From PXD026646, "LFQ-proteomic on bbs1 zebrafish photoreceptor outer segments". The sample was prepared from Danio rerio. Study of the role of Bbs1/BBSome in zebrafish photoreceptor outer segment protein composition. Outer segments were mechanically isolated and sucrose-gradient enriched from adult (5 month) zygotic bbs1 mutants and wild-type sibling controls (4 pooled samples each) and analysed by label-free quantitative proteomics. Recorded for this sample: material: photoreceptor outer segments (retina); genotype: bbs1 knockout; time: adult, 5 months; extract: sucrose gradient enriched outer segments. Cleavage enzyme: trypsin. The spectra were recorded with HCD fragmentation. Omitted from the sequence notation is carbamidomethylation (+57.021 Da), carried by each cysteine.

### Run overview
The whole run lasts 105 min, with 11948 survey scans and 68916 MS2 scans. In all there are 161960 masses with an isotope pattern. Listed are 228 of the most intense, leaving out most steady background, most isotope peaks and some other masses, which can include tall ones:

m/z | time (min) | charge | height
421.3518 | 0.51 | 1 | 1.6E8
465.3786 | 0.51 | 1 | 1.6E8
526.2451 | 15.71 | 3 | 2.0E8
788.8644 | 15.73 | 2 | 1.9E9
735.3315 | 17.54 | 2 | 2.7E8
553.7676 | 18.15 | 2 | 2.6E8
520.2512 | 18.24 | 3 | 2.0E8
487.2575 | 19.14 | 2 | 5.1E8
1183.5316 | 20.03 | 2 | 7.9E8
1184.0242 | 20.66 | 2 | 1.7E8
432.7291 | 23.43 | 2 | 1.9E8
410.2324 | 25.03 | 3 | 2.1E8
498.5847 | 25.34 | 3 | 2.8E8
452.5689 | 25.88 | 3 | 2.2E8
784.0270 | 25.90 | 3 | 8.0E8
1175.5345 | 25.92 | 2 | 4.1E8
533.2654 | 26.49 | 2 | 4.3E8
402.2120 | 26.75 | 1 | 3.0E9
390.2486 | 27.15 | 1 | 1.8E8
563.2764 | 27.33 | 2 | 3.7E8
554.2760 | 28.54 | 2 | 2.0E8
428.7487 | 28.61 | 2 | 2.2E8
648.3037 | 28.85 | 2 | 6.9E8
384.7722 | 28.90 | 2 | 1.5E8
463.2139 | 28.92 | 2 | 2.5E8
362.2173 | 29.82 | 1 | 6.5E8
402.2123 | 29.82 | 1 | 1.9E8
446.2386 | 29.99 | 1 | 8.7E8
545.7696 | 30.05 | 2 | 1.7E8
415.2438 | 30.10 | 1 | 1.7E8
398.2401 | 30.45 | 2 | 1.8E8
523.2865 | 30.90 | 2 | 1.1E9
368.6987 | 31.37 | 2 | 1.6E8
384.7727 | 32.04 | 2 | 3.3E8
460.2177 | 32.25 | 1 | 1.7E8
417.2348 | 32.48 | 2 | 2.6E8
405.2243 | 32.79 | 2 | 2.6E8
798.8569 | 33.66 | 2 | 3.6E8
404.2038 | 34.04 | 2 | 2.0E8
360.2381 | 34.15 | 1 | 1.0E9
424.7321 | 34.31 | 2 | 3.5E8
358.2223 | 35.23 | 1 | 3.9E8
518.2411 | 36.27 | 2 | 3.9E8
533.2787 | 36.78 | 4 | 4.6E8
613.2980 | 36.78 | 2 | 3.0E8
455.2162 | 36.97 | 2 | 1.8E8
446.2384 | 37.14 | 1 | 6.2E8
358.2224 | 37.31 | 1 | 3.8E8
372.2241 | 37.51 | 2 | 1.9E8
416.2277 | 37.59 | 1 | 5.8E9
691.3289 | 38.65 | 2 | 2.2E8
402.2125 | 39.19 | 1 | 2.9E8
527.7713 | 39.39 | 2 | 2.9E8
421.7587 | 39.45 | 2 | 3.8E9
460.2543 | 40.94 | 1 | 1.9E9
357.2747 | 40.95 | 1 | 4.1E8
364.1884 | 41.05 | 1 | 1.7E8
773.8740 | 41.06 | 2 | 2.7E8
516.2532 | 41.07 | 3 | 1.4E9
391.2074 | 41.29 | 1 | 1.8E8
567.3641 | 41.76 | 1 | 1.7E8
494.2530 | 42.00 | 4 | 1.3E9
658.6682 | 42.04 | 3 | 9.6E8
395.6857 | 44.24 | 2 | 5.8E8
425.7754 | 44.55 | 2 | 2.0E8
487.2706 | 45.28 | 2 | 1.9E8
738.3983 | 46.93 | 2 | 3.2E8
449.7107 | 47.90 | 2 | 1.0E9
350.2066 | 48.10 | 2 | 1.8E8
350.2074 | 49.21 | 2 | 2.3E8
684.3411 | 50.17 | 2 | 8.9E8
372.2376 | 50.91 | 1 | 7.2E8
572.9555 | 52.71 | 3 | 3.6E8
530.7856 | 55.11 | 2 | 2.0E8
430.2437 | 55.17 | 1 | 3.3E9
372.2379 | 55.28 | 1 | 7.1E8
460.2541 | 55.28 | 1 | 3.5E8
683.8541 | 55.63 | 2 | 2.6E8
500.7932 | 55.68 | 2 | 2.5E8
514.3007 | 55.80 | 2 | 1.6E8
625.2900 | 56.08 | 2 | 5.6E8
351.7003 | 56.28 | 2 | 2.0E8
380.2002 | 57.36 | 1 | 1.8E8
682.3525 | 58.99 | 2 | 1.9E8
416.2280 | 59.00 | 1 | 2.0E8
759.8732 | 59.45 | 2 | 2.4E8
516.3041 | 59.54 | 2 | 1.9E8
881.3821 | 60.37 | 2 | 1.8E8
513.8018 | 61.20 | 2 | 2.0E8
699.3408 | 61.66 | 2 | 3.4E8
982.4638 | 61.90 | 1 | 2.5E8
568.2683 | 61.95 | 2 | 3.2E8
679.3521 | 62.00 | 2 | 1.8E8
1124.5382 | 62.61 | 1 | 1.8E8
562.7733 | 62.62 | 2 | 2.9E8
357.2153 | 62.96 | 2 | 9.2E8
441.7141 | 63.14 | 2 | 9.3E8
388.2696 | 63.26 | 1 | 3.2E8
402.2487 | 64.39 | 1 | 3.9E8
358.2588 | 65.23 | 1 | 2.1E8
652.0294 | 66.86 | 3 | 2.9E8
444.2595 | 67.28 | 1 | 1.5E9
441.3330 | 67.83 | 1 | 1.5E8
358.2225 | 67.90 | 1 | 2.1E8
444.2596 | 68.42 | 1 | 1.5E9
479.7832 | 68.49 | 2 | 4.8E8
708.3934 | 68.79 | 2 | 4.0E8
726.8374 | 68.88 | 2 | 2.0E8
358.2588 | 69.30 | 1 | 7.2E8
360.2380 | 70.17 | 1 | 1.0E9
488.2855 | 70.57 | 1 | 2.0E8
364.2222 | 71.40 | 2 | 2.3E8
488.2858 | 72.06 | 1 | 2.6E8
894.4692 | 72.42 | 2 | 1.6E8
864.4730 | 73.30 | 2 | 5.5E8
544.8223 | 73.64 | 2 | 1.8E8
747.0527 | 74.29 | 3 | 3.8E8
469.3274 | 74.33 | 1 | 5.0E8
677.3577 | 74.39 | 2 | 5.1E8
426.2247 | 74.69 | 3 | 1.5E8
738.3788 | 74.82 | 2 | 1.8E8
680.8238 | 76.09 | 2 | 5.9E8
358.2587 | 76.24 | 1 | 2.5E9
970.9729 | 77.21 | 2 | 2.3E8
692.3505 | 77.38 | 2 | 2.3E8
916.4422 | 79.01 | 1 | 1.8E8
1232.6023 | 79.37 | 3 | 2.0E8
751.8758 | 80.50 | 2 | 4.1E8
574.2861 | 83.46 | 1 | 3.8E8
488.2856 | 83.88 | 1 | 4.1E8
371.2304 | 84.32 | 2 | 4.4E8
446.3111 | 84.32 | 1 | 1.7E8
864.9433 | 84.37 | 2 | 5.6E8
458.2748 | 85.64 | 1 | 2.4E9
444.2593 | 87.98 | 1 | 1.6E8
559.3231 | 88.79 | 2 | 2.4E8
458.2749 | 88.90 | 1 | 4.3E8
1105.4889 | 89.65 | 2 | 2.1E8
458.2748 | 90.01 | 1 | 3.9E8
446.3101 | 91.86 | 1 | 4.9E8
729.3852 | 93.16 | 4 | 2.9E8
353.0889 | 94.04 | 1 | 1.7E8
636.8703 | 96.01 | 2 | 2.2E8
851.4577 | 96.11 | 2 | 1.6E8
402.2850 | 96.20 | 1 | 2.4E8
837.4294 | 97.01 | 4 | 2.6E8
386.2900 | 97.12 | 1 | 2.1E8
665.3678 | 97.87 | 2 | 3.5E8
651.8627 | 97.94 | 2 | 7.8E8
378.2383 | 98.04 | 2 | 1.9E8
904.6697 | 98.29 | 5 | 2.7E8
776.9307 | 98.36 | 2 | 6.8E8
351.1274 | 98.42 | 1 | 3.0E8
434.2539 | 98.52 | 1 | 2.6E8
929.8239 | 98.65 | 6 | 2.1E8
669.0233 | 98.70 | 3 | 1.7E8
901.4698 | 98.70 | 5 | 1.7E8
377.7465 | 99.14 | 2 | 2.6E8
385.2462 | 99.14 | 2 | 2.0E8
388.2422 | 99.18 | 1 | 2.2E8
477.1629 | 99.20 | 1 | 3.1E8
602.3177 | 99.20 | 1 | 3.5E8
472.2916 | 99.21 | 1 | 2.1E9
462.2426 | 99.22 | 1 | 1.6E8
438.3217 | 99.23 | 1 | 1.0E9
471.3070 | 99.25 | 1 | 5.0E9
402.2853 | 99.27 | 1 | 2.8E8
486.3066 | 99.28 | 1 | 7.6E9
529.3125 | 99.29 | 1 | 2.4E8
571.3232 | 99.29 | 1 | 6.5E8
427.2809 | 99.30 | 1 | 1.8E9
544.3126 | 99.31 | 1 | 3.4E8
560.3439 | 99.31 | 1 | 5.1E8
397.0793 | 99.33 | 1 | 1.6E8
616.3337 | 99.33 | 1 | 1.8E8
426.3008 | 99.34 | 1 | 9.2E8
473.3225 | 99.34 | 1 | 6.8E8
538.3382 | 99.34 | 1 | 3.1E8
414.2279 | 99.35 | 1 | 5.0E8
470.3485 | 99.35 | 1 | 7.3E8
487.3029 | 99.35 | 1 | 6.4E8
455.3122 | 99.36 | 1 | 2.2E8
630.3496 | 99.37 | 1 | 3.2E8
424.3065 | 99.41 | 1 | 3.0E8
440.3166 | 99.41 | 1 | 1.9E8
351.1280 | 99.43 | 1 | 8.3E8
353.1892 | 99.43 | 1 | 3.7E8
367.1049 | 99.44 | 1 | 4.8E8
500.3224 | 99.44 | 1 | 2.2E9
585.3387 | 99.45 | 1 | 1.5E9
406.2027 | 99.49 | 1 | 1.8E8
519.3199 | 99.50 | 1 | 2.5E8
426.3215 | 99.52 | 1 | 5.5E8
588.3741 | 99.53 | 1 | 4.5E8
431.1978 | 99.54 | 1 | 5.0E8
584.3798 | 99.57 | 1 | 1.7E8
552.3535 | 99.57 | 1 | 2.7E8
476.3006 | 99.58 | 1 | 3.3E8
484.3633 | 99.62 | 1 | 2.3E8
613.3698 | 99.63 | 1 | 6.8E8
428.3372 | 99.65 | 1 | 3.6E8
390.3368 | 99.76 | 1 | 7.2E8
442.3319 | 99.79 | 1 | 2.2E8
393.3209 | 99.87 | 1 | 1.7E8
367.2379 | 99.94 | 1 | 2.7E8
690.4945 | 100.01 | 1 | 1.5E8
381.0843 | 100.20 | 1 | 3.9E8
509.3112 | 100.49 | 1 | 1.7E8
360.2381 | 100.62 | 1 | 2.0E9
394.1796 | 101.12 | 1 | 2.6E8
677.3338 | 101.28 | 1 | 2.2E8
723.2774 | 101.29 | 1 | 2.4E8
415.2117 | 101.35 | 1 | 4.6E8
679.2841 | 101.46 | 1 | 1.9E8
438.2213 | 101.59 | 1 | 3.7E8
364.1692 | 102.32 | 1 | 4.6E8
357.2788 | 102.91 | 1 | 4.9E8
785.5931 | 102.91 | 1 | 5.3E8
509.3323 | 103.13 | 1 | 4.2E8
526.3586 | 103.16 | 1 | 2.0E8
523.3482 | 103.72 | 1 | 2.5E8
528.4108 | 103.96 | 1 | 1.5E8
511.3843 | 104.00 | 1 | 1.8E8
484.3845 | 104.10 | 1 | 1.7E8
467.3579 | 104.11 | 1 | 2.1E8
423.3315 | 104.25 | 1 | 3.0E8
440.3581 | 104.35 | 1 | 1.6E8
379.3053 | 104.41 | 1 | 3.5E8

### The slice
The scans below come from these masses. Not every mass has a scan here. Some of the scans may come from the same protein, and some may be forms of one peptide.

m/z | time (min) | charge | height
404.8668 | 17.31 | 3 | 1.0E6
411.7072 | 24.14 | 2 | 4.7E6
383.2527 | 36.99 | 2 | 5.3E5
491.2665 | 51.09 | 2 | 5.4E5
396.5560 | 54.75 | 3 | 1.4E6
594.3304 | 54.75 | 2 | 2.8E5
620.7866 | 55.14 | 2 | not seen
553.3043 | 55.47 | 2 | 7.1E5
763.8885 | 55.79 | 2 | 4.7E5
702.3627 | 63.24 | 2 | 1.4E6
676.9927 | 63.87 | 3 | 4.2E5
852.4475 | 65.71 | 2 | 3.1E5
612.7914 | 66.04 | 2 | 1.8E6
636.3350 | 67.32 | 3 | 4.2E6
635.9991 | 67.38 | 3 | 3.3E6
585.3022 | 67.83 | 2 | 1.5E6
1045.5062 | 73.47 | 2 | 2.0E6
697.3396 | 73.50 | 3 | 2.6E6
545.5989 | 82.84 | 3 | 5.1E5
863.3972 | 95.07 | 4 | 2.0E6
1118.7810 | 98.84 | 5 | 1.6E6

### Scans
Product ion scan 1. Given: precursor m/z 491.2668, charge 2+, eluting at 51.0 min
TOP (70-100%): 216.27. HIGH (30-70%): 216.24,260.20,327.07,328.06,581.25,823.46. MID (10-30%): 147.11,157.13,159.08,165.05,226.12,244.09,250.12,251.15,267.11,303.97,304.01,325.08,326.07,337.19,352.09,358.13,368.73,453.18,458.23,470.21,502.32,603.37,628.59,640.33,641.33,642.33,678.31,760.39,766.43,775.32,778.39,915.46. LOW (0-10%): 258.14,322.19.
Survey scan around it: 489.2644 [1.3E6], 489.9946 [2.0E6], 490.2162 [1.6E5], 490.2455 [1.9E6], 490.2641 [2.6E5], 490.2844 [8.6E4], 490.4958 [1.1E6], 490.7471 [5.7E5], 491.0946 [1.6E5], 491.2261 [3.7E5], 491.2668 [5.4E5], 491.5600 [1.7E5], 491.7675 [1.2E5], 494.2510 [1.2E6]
Assigned peaks: 260.20 is y2 | 823.46 is y7 | 147.11 is y1 | 603.37 is y5 | 766.43 is y6 | 502.32 is y4 | 159.08 is b2
Best candidate: GTGYTLELK
How sure: 99%
Lower-ranked matches: none in contention
From: Fascin (fscn2b, B2LT50)

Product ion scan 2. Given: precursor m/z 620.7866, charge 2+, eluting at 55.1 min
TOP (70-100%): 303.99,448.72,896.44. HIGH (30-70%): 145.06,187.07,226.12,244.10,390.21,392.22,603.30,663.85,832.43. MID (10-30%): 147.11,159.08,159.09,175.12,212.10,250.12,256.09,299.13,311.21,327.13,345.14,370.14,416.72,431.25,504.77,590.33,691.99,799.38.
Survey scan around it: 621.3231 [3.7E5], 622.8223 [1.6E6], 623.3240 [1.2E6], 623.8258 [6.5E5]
Assigned peaks: 896.44 is y7 | 448.72 is y7²⁺ | 832.43 is y7-CH4SO | 244.10 is b3 | 187.07 is b2 | 416.72 is y7-CH4SO²⁺ | 799.38 is y6 | 327.13 is b4-H2O | 147.11 is y1 | 345.14 is b4 | 159.08 is a2
Best candidate: ADGTPPNFFM(ox)K
How sure: 99%
Lower-ranked matches: none in contention
From: Mitochondrial 2-oxoglutarate/malate carrier protein (slc25a11, Q6IQ89)

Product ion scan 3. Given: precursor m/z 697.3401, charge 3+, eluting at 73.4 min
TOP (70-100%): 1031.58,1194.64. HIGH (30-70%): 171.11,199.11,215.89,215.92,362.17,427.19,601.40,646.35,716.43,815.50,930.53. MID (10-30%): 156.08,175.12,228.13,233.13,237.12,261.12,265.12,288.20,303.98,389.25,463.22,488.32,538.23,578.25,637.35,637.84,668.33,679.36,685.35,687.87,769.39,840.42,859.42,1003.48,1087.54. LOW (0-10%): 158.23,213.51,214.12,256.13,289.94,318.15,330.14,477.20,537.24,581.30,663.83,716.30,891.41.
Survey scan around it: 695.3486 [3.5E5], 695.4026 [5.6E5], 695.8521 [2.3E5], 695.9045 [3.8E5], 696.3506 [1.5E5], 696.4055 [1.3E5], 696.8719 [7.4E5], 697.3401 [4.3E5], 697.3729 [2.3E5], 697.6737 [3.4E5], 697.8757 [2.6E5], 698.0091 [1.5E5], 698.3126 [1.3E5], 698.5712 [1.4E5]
Assigned peaks: 427.19 is y4 | 538.23 is y5-NH3 | 769.39 is y7 | 840.42 is y8 | 156.08 is y1 | 1003.48 is y9 | 859.42 is b9 | 668.33 is y6 | 1087.54 is b11 | 537.24 is y5-H2O | 256.13 is b3-H2O | 663.83 is y12-H2O²⁺ | 330.14 is y3
Best candidate: SSVQTAGDLVEYATIQPSSH
How sure: 90%
Lower-ranked matches: none in contention
From: Nectin 1b isoform X8 (nectin1b, A0AC58HTF9)
Another precursor seems to contribute: TPYTDVDLVTIR (2+, m/z 696.87): 175.12 is y1 | 199.11 is b2 | 288.20 is y2 | 362.17 is b3 | 389.25 is y3 | 463.22 is b4 | 488.32 is y4 | 578.25 is b5 | 601.40 is y5 | 716.43 is y6 | 815.50 is y7 | 930.53 is y8 | 1031.58 is y9 | 1194.64 is y10

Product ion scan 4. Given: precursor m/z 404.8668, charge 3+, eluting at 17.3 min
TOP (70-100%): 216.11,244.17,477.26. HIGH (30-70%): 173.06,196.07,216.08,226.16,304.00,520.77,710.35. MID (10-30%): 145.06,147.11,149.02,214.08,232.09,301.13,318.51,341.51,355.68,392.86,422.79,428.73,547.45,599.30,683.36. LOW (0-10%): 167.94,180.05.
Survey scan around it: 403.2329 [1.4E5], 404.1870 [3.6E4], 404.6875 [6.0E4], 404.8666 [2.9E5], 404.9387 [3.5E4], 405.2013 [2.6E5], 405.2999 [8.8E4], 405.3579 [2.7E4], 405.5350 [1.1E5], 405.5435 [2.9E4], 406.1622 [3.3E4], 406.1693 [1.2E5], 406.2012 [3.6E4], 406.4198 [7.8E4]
Assigned peaks: 477.26 is y8²⁺ | 244.17 is y2 | 710.35 is internal PTRPEE | 173.06 is b2 | 520.77 is y9²⁺ | 226.16 is y2-H2O | 145.06 is a2 | 318.51 is y8³⁺ | 428.73 is y7²⁺ | 147.11 is y1 | 599.30 is y5 | 232.09 is a3
Best candidate: DGSPTRPEEPK
How sure: 99%
Lower-ranked matches: none in contention
From: Proton-coupled zinc antiporter SLC30A9, mitochondrial (slc30a9, Q5PQZ3)

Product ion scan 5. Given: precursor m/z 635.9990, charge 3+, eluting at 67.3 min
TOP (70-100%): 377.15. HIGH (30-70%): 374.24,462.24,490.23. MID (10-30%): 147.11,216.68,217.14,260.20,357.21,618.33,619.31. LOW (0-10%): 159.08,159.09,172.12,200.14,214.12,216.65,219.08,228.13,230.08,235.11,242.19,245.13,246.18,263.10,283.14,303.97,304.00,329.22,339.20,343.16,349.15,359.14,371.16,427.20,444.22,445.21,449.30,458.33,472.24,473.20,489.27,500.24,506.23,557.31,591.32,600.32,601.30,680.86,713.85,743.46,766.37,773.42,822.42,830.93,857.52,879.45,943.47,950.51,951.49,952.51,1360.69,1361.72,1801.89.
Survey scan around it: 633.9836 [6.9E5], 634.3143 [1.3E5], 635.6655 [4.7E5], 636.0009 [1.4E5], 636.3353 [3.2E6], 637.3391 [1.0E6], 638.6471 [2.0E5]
Assigned peaks: 217.14 is a2 | 147.11 is y1 | 830.93 is y15²⁺ | 1360.69 is y12 | 680.86 is y12²⁺ | 245.13 is b2 | 822.42 is y15-NH3²⁺ | 246.18 is y2 | 773.42 is y14²⁺ | 743.46 is y7 | 857.52 is y8 | 458.33 is y4
Best candidate: MIDGKPEYNNGLDVLVK as its M+1 isotope
How sure: 90%
Lower-ranked matches: none in contention
From: Mitochondrial 2-oxoglutarate/malate carrier protein (slc25a11, Q6IQ89)

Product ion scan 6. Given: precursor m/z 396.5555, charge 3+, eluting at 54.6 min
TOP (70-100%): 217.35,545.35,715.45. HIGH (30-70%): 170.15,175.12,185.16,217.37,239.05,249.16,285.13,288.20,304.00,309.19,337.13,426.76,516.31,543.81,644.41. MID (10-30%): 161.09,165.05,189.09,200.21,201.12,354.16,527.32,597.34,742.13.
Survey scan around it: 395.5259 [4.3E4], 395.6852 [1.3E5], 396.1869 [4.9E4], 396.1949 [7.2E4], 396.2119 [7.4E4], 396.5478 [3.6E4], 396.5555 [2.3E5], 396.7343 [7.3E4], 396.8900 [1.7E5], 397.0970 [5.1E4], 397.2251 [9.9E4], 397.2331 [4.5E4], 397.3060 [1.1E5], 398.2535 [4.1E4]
Assigned peaks: 715.45 is y7 | 545.35 is y5 | 426.76 is y8²⁺ | 644.41 is y6 | 175.12 is y1 | 543.81 is y10²⁺ | 288.20 is y2 | 161.09 is a2 | 189.09 is b2
Best candidate: TSFHAVGSILR
How sure: 99%
Lower-ranked matches: none in contention
From: Mitochondrial 2-oxoglutarate/malate carrier protein (slc25a11, Q6IQ89)

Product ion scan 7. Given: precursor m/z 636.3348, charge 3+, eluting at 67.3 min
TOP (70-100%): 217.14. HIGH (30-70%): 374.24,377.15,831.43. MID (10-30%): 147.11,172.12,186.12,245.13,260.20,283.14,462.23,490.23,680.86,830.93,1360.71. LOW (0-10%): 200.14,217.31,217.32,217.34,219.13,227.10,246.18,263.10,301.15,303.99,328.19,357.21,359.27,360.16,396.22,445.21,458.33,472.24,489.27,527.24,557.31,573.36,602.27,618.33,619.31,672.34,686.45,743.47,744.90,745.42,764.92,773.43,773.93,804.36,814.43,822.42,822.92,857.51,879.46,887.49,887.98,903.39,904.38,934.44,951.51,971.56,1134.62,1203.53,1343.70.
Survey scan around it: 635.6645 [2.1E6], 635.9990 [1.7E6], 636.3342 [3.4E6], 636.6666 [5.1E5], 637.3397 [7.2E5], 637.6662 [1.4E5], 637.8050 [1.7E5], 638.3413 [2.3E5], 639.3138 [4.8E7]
Assigned peaks: 217.14 is a2 | 831.43 is y15²⁺+i | 1360.71 is y12 | 830.93 is y15²⁺ | 147.11 is y1 | 245.13 is b2 | 186.12 is internal GK | 680.86 is y12²⁺ | 773.93 is y14²⁺+i | 743.47 is y7 | 246.18 is y2 | 301.15 is internal DGK | 822.92 is y15-NH3²⁺+i | 887.49 is y16²⁺ | 773.43 is y14²⁺ | 359.27 is y3 | 573.36 is y5 | 458.33 is y4 | 971.56 is y9 | 822.42 is y15-NH3²⁺ | 857.51 is y8 | 1134.62 is y10 | 227.10 is internal PE | 1343.70 is y12-NH3 | 686.45 is y6 | 672.34 is y12-NH3²⁺ | 360.16 is b3 | 764.92 is y14-NH3²⁺ | 744.90 is y13²⁺ | 934.44 is b8 | 328.19 is internal LDV
Best candidate: MIDGKPEYNNGLDVLVK as its M+2 isotope
How sure: 99%
Lower-ranked matches: none in contention
From: Mitochondrial 2-oxoglutarate/malate carrier protein (slc25a11, Q6IQ89)

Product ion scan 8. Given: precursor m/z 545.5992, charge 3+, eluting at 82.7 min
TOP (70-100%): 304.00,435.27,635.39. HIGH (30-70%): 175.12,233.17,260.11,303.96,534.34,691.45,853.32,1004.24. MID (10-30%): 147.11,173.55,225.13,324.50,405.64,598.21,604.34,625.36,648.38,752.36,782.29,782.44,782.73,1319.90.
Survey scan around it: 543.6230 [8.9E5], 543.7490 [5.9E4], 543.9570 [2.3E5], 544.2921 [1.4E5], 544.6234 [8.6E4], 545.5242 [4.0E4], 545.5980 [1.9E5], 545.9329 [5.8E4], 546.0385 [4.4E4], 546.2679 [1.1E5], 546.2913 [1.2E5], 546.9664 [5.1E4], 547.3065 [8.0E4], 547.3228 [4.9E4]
Assigned peaks: 435.27 is y3 | 635.39 is y5 | 534.34 is y4 | 853.32 is b8 | 175.12 is y1 | 782.44 is y6 | 782.29 is b7
Best candidate: SPHDDTEAFTVFLR
How sure: 90%
Lower-ranked matches: none in contention
From: Proton-coupled zinc antiporter SLC30A9, mitochondrial (slc30a9, Q5PQZ3)

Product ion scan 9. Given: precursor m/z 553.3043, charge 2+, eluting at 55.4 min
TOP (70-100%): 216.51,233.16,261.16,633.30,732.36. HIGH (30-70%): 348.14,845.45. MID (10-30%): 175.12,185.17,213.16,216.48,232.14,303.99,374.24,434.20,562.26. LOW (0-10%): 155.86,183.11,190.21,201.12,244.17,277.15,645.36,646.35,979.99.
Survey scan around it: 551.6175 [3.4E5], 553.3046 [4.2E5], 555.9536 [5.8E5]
Assigned peaks: 261.16 is b2 | 732.36 is y7 | 633.30 is y6 | 233.16 is a2 | 845.45 is y8 | 232.14 is y2 | 185.17 is internal IV-CO | 374.24 is b3 | 434.20 is y4 | 562.26 is y5 | 175.12 is y1 | 213.16 is internal IV
Best candidate: FLIVAQSDGR
How sure: 99%
Lower-ranked matches: none in contention
From: Fascin (fscn2b, B2LT50)

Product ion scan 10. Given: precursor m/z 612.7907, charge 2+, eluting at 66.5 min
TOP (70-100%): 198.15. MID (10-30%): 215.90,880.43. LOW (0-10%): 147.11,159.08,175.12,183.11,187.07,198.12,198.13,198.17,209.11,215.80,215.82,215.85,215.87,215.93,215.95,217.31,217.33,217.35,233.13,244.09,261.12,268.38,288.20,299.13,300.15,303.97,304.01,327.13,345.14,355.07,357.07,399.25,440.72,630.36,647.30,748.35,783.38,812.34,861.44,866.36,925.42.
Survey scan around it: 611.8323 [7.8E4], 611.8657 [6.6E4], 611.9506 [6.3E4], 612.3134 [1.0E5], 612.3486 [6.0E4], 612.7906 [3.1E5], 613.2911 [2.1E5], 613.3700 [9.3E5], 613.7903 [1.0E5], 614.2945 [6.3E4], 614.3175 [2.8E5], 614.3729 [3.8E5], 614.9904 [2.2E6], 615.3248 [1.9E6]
Compared with scan 2, this peptide measures about 15.99 Da lighter. Shared peaks include that scan's b2, b3, b4 and y1. Moved by the same mass, divided by the ion's charge: scan 2's y6 to 783.38, y7 to 880.43, y7²⁺ to 440.72.
Assigned peaks: 880.43 is y7 | 440.72 is y7²⁺ | 244.09 is b3 | 187.07 is b2 | 147.11 is y1 | 783.38 is y6 | 345.14 is b4 | 327.13 is b4-H2O | 159.08 is a2 | 261.12 is y2-NH3
Best candidate: ADGTPPNFFMK
How sure: 90%
Lower-ranked matches: none in contention
From: Mitochondrial 2-oxoglutarate/malate carrier protein (slc25a11, Q6IQ89)

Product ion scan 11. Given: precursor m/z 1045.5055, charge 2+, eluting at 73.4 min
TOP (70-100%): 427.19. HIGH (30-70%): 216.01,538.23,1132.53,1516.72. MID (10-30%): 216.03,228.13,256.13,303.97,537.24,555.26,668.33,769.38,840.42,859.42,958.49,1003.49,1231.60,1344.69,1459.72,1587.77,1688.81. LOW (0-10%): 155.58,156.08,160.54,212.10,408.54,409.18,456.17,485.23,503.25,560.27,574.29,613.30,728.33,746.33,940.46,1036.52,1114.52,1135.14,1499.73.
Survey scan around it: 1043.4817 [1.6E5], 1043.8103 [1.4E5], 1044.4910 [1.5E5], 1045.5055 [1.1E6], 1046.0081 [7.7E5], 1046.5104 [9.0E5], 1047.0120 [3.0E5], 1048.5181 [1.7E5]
The same neutral mass as scan 3, in a different charge state and at about the same time. Shared peaks include scan 3's b9, y1, y4, y6, y7, y8 and y9.
Assigned peaks: 427.19 is y4 | 538.23 is y5-NH3 | 1516.72 is y14 | 1132.53 is y10 | 769.38 is y7 | 1003.49 is y9 | 840.42 is y8 | 537.24 is y5-H2O | 1231.60 is y11 | 555.26 is y5 | 1587.77 is y15 | 1688.81 is y16 | 668.33 is y6 | 228.13 is internal VQ | 859.42 is b9 | 256.13 is b3-H2O | 1344.69 is y12 | 958.49 is b10 | 1459.72 is y13 | 156.08 is y1 | 746.33 is b8 | 1114.52 is y10-H2O | 574.29 is b6 | 503.25 is b5 | 728.33 is b8-H2O | 409.18 is y4-H2O | 613.30 is b7-H2O | 485.23 is b5-H2O | 940.46 is b10-H2O | 1499.73 is y14-NH3 | 1036.52 is precursor-H2O²⁺
Best candidate: SSVQTAGDLVEYATIQPSSH
How sure: 99%
Lower-ranked matches: none in contention
From: Nectin 1b isoform X8 (nectin1b, A0AC58HTF9)

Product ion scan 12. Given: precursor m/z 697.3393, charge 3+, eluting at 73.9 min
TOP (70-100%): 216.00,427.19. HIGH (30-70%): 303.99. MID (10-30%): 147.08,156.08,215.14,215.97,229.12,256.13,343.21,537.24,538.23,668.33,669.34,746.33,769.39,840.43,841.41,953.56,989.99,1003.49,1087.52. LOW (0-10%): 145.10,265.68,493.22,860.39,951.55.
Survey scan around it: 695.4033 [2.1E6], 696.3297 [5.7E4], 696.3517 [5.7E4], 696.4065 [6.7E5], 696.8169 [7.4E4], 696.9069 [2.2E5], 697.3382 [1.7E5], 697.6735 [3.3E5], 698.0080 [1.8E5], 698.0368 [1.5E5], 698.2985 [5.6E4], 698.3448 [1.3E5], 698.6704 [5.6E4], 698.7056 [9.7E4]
The same neutral mass as scan 11, in a different charge state and at about the same time. Shared peaks include that scan's b8, y1, y4, y6, y7, y8 and y9.
Assigned peaks: 427.19 is y4 | 769.39 is y7 | 538.23 is y5-NH3 | 840.43 is y8 | 229.12 is internal DL | 256.13 is b3-H2O | 537.24 is y5-H2O | 668.33 is y6 | 215.14 is internal TI | 1087.52 is b11 | 841.41 is b9-H2O | 746.33 is b8 | 147.08 is a2 | 1003.49 is y9 | 156.08 is y1
Best candidate: SSVQTAGDLVEYATIQPSSH
How sure: 90%
Lower-ranked matches: none in contention
From: Nectin 1b isoform X8 (nectin1b, A0AC58HTF9)

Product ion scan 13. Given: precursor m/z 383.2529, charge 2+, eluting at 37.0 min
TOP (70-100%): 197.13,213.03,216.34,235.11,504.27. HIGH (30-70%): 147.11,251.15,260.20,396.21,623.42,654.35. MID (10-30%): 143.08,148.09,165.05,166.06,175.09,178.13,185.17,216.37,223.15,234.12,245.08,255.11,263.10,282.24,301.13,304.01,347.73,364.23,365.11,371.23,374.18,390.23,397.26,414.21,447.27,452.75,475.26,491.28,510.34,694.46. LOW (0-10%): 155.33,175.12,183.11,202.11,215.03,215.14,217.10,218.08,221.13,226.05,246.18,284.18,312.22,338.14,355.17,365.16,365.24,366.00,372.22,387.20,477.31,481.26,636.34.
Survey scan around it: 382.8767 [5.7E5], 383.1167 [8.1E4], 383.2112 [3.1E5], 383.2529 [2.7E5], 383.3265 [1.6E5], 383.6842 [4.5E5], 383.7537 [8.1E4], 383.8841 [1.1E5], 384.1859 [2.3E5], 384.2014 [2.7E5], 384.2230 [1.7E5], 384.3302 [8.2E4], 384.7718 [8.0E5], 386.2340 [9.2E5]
Assigned peaks: 147.11 is y1 | 623.42 is y5 | 260.20 is y2 | 510.34 is y4 | 397.26 is y3 | 143.08 is b2 | 347.73 is y6²⁺ | 694.46 is y6 | 312.22 is y5²⁺
Best candidate: AALLHLK
How sure: 99%
Lower-ranked matches: none in contention
From: N-ethylmaleimide-sensitive factor attachment protein, alpha a (napaa, A4FVI4)

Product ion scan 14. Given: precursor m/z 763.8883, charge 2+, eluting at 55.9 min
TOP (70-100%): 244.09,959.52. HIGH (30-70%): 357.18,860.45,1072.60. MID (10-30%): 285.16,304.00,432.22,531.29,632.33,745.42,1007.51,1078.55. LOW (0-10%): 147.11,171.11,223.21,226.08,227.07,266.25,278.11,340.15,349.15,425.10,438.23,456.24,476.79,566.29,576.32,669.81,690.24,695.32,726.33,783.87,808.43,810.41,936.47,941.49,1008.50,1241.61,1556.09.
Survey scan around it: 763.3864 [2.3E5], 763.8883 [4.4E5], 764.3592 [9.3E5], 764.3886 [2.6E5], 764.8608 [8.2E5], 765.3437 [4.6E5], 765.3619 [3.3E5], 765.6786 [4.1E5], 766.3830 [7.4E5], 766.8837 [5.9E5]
Assigned peaks: 1007.51 is y8 | 285.16 is b3 | 1078.55 is y9 | 171.11 is b2 | 1241.61 is y10 | 438.23 is y3 | 936.47 is y7 | 147.11 is y1 | 566.29 is y4 | 669.81 is y11-NH3²⁺
Best candidate: VANYAAQLEQYQK as its M+1 isotope
How sure: 99%
Lower-ranked matches: none in contention
From: N-ethylmaleimide-sensitive factor attachment protein, alpha a (napaa, A4FVI4)

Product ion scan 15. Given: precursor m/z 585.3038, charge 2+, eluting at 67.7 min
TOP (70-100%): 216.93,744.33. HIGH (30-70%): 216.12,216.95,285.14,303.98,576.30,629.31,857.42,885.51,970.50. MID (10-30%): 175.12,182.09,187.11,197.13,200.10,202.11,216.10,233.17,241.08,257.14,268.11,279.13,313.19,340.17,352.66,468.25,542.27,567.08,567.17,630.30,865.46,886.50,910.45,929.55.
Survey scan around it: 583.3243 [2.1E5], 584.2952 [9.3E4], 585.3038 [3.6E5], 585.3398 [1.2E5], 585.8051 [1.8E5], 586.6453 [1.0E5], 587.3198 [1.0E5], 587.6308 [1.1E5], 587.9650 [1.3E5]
Assigned peaks: 744.33 is y6 | 629.31 is y5 | 576.30 is precursor-H2O²⁺ | 970.50 is y8 | 857.42 is y7 | 200.10 is b2 | 182.09 is b2-H2O | 313.19 is b3 | 175.12 is y1 | 542.27 is y4
Best candidate: QALLDSGYFR
How sure: 99%
Lower-ranked matches: none in contention
From: Mitochondrial 2-oxoglutarate/malate carrier protein (slc25a11, Q6IQ89)

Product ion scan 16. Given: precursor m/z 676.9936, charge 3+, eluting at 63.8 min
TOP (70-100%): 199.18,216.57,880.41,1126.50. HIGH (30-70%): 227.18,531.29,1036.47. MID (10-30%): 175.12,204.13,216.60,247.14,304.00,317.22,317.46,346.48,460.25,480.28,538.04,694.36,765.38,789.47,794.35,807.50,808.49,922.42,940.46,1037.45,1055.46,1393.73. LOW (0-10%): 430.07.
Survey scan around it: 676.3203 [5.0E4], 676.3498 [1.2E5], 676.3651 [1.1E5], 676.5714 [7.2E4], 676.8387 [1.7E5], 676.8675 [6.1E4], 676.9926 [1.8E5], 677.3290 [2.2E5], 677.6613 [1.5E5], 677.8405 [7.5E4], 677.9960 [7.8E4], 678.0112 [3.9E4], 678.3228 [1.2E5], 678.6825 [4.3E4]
Assigned peaks: 199.18 is a2 | 880.41 is y8 | 227.18 is b2 | 531.29 is y5 | 1036.47 is b9 | 765.38 is y7 | 694.36 is y6 | 922.42 is b8 | 175.12 is y1 | 460.25 is y4 | 794.35 is b7
Best candidate: LLDAHDEQNIDAYADAVR
How sure: 99%
Lower-ranked matches: none in contention
From: N-ethylmaleimide-sensitive factor attachment protein, alpha a (napaa, A4FVI4)

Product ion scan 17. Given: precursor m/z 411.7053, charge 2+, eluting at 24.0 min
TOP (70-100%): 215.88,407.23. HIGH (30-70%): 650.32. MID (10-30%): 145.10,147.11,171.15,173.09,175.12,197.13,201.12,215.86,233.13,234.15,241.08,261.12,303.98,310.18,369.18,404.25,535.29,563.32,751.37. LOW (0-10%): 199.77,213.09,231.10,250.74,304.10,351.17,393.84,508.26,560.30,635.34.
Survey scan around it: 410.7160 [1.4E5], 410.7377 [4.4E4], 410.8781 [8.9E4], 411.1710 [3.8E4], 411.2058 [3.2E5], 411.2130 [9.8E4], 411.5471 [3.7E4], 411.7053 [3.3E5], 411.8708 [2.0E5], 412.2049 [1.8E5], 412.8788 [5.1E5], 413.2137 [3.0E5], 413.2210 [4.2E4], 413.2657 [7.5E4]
Assigned peaks: 650.32 is y6 | 147.11 is y1 | 234.15 is y2 | 173.09 is b2 | 145.10 is a2 | 751.37 is y7 | 535.29 is y5 | 404.25 is y4 | 304.10 is internal DMG
Best candidate: ATDMGLSK
How sure: 99%
Lower-ranked matches: none in contention
From: Proton-coupled zinc antiporter SLC30A9, mitochondrial (slc30a9, Q5PQZ3)

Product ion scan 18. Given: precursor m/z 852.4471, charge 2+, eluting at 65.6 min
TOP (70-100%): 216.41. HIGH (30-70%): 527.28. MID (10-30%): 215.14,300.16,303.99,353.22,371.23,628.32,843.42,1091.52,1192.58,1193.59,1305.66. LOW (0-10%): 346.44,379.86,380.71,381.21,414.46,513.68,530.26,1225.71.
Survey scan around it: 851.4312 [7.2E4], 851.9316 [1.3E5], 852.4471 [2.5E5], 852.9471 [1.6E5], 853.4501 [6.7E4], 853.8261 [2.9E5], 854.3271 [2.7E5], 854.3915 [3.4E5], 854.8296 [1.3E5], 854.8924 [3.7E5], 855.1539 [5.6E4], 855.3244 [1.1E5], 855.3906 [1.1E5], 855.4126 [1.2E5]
Assigned peaks: 527.28 is y5 | 1192.58 is y11 | 1305.66 is y12 | 215.14 is a2 | 300.16 is b3 | 843.42 is precursor-H2O²⁺ | 1091.52 is y10 | 371.23 is internal GVIT | 628.32 is y6 | 381.21 is b4-H2O
Best candidate: ELGVITYNVSTPPGEK
How sure: 90%
Lower-ranked matches: none in contention
From: Valine--tRNA ligase isoform X1 (vars1, A0AC58HF63)

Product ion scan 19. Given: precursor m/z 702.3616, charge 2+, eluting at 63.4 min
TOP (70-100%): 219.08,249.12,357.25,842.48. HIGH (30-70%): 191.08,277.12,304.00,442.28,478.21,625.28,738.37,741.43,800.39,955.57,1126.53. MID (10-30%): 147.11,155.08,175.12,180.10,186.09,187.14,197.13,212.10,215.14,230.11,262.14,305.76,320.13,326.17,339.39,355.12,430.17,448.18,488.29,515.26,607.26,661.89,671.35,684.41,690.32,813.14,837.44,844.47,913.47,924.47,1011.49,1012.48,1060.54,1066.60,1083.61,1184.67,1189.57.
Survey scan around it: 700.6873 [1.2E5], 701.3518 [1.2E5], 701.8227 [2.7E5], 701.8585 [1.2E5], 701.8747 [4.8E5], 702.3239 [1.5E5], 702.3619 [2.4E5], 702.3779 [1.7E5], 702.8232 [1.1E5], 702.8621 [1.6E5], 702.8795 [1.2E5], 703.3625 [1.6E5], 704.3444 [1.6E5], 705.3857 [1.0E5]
Assigned peaks: 442.28 is y4 | 800.39 is y7 | 197.13 is b2-H2O | 913.47 is y8 | 326.17 is b3-H2O | 1060.54 is y9 | 175.12 is y1 | 671.35 is y6 | 1189.57 is y10 | 187.14 is a2 | 215.14 is b2
Best candidate: LTEFLENDPAVR
How sure: 99%
Lower-ranked matches: none in contention
From: Proton-coupled zinc antiporter SLC30A9, mitochondrial (slc30a9, Q5PQZ3)

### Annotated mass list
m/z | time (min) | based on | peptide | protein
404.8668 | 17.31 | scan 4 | DGSPTRPEEPK | slc30a9
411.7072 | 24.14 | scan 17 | ATDMGLSK | slc30a9
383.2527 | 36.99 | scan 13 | AALLHLK | napaa
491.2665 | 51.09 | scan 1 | GTGYTLELK | fscn2b
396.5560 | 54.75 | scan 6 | TSFHAVGSILR | slc25a11
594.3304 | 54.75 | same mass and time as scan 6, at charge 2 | TSFHAVGSILR | slc25a11
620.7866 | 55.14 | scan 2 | ADGTPPNFFM(ox)K | slc25a11
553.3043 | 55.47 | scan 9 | FLIVAQSDGR | fscn2b
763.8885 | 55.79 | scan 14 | VANYAAQLEQYQK as its M+1 isotope | napaa
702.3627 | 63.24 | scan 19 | LTEFLENDPAVR | slc30a9
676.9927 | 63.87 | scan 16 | LLDAHDEQNIDAYADAVR | napaa
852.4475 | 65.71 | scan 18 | ELGVITYNVSTPPGEK | vars1
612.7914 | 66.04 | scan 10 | ADGTPPNFFMK | slc25a11
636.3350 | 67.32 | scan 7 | MIDGKPEYNNGLDVLVK as its M+2 isotope | slc25a11
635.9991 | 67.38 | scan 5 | MIDGKPEYNNGLDVLVK as its M+1 isotope | slc25a11
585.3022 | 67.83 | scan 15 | QALLDSGYFR | slc25a11
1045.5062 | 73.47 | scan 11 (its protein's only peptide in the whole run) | SSVQTAGDLVEYATIQPSSH | nectin1b (rests on one peptide)
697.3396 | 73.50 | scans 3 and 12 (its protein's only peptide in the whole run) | SSVQTAGDLVEYATIQPSSH | nectin1b (rests on one peptide)
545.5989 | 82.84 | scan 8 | SPHDDTEAFTVFLR | slc30a9
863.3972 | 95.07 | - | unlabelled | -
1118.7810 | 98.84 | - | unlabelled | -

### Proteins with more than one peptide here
- Scans 1 and 9: 2 peptides of Fascin (fscn2b, B2LT50). These scans cover residues 88-97 and 205-213 of its 490 residues.
- Scans 2, 5, 6, 7, 10 and 15: 4 peptides of Mitochondrial 2-oxoglutarate/malate carrier protein (slc25a11, Q6IQ89). These scans cover residues 57-67, 106-116, 201-210 and 246-262 of its 308 residues.
- Scans 4, 8, 17 and 19: 4 peptides of Proton-coupled zinc antiporter SLC30A9, mitochondrial (slc30a9, Q5PQZ3). These scans cover residues 75-85, 162-175, 467-478 and 485-492 of its 573 residues.
- Scans 13, 14 and 16: 3 peptides of N-ethylmaleimide-sensitive factor attachment protein, alpha a (napaa, A4FVI4). These scans cover residues 68-74, 168-180 and 247-264 of its 295 residues.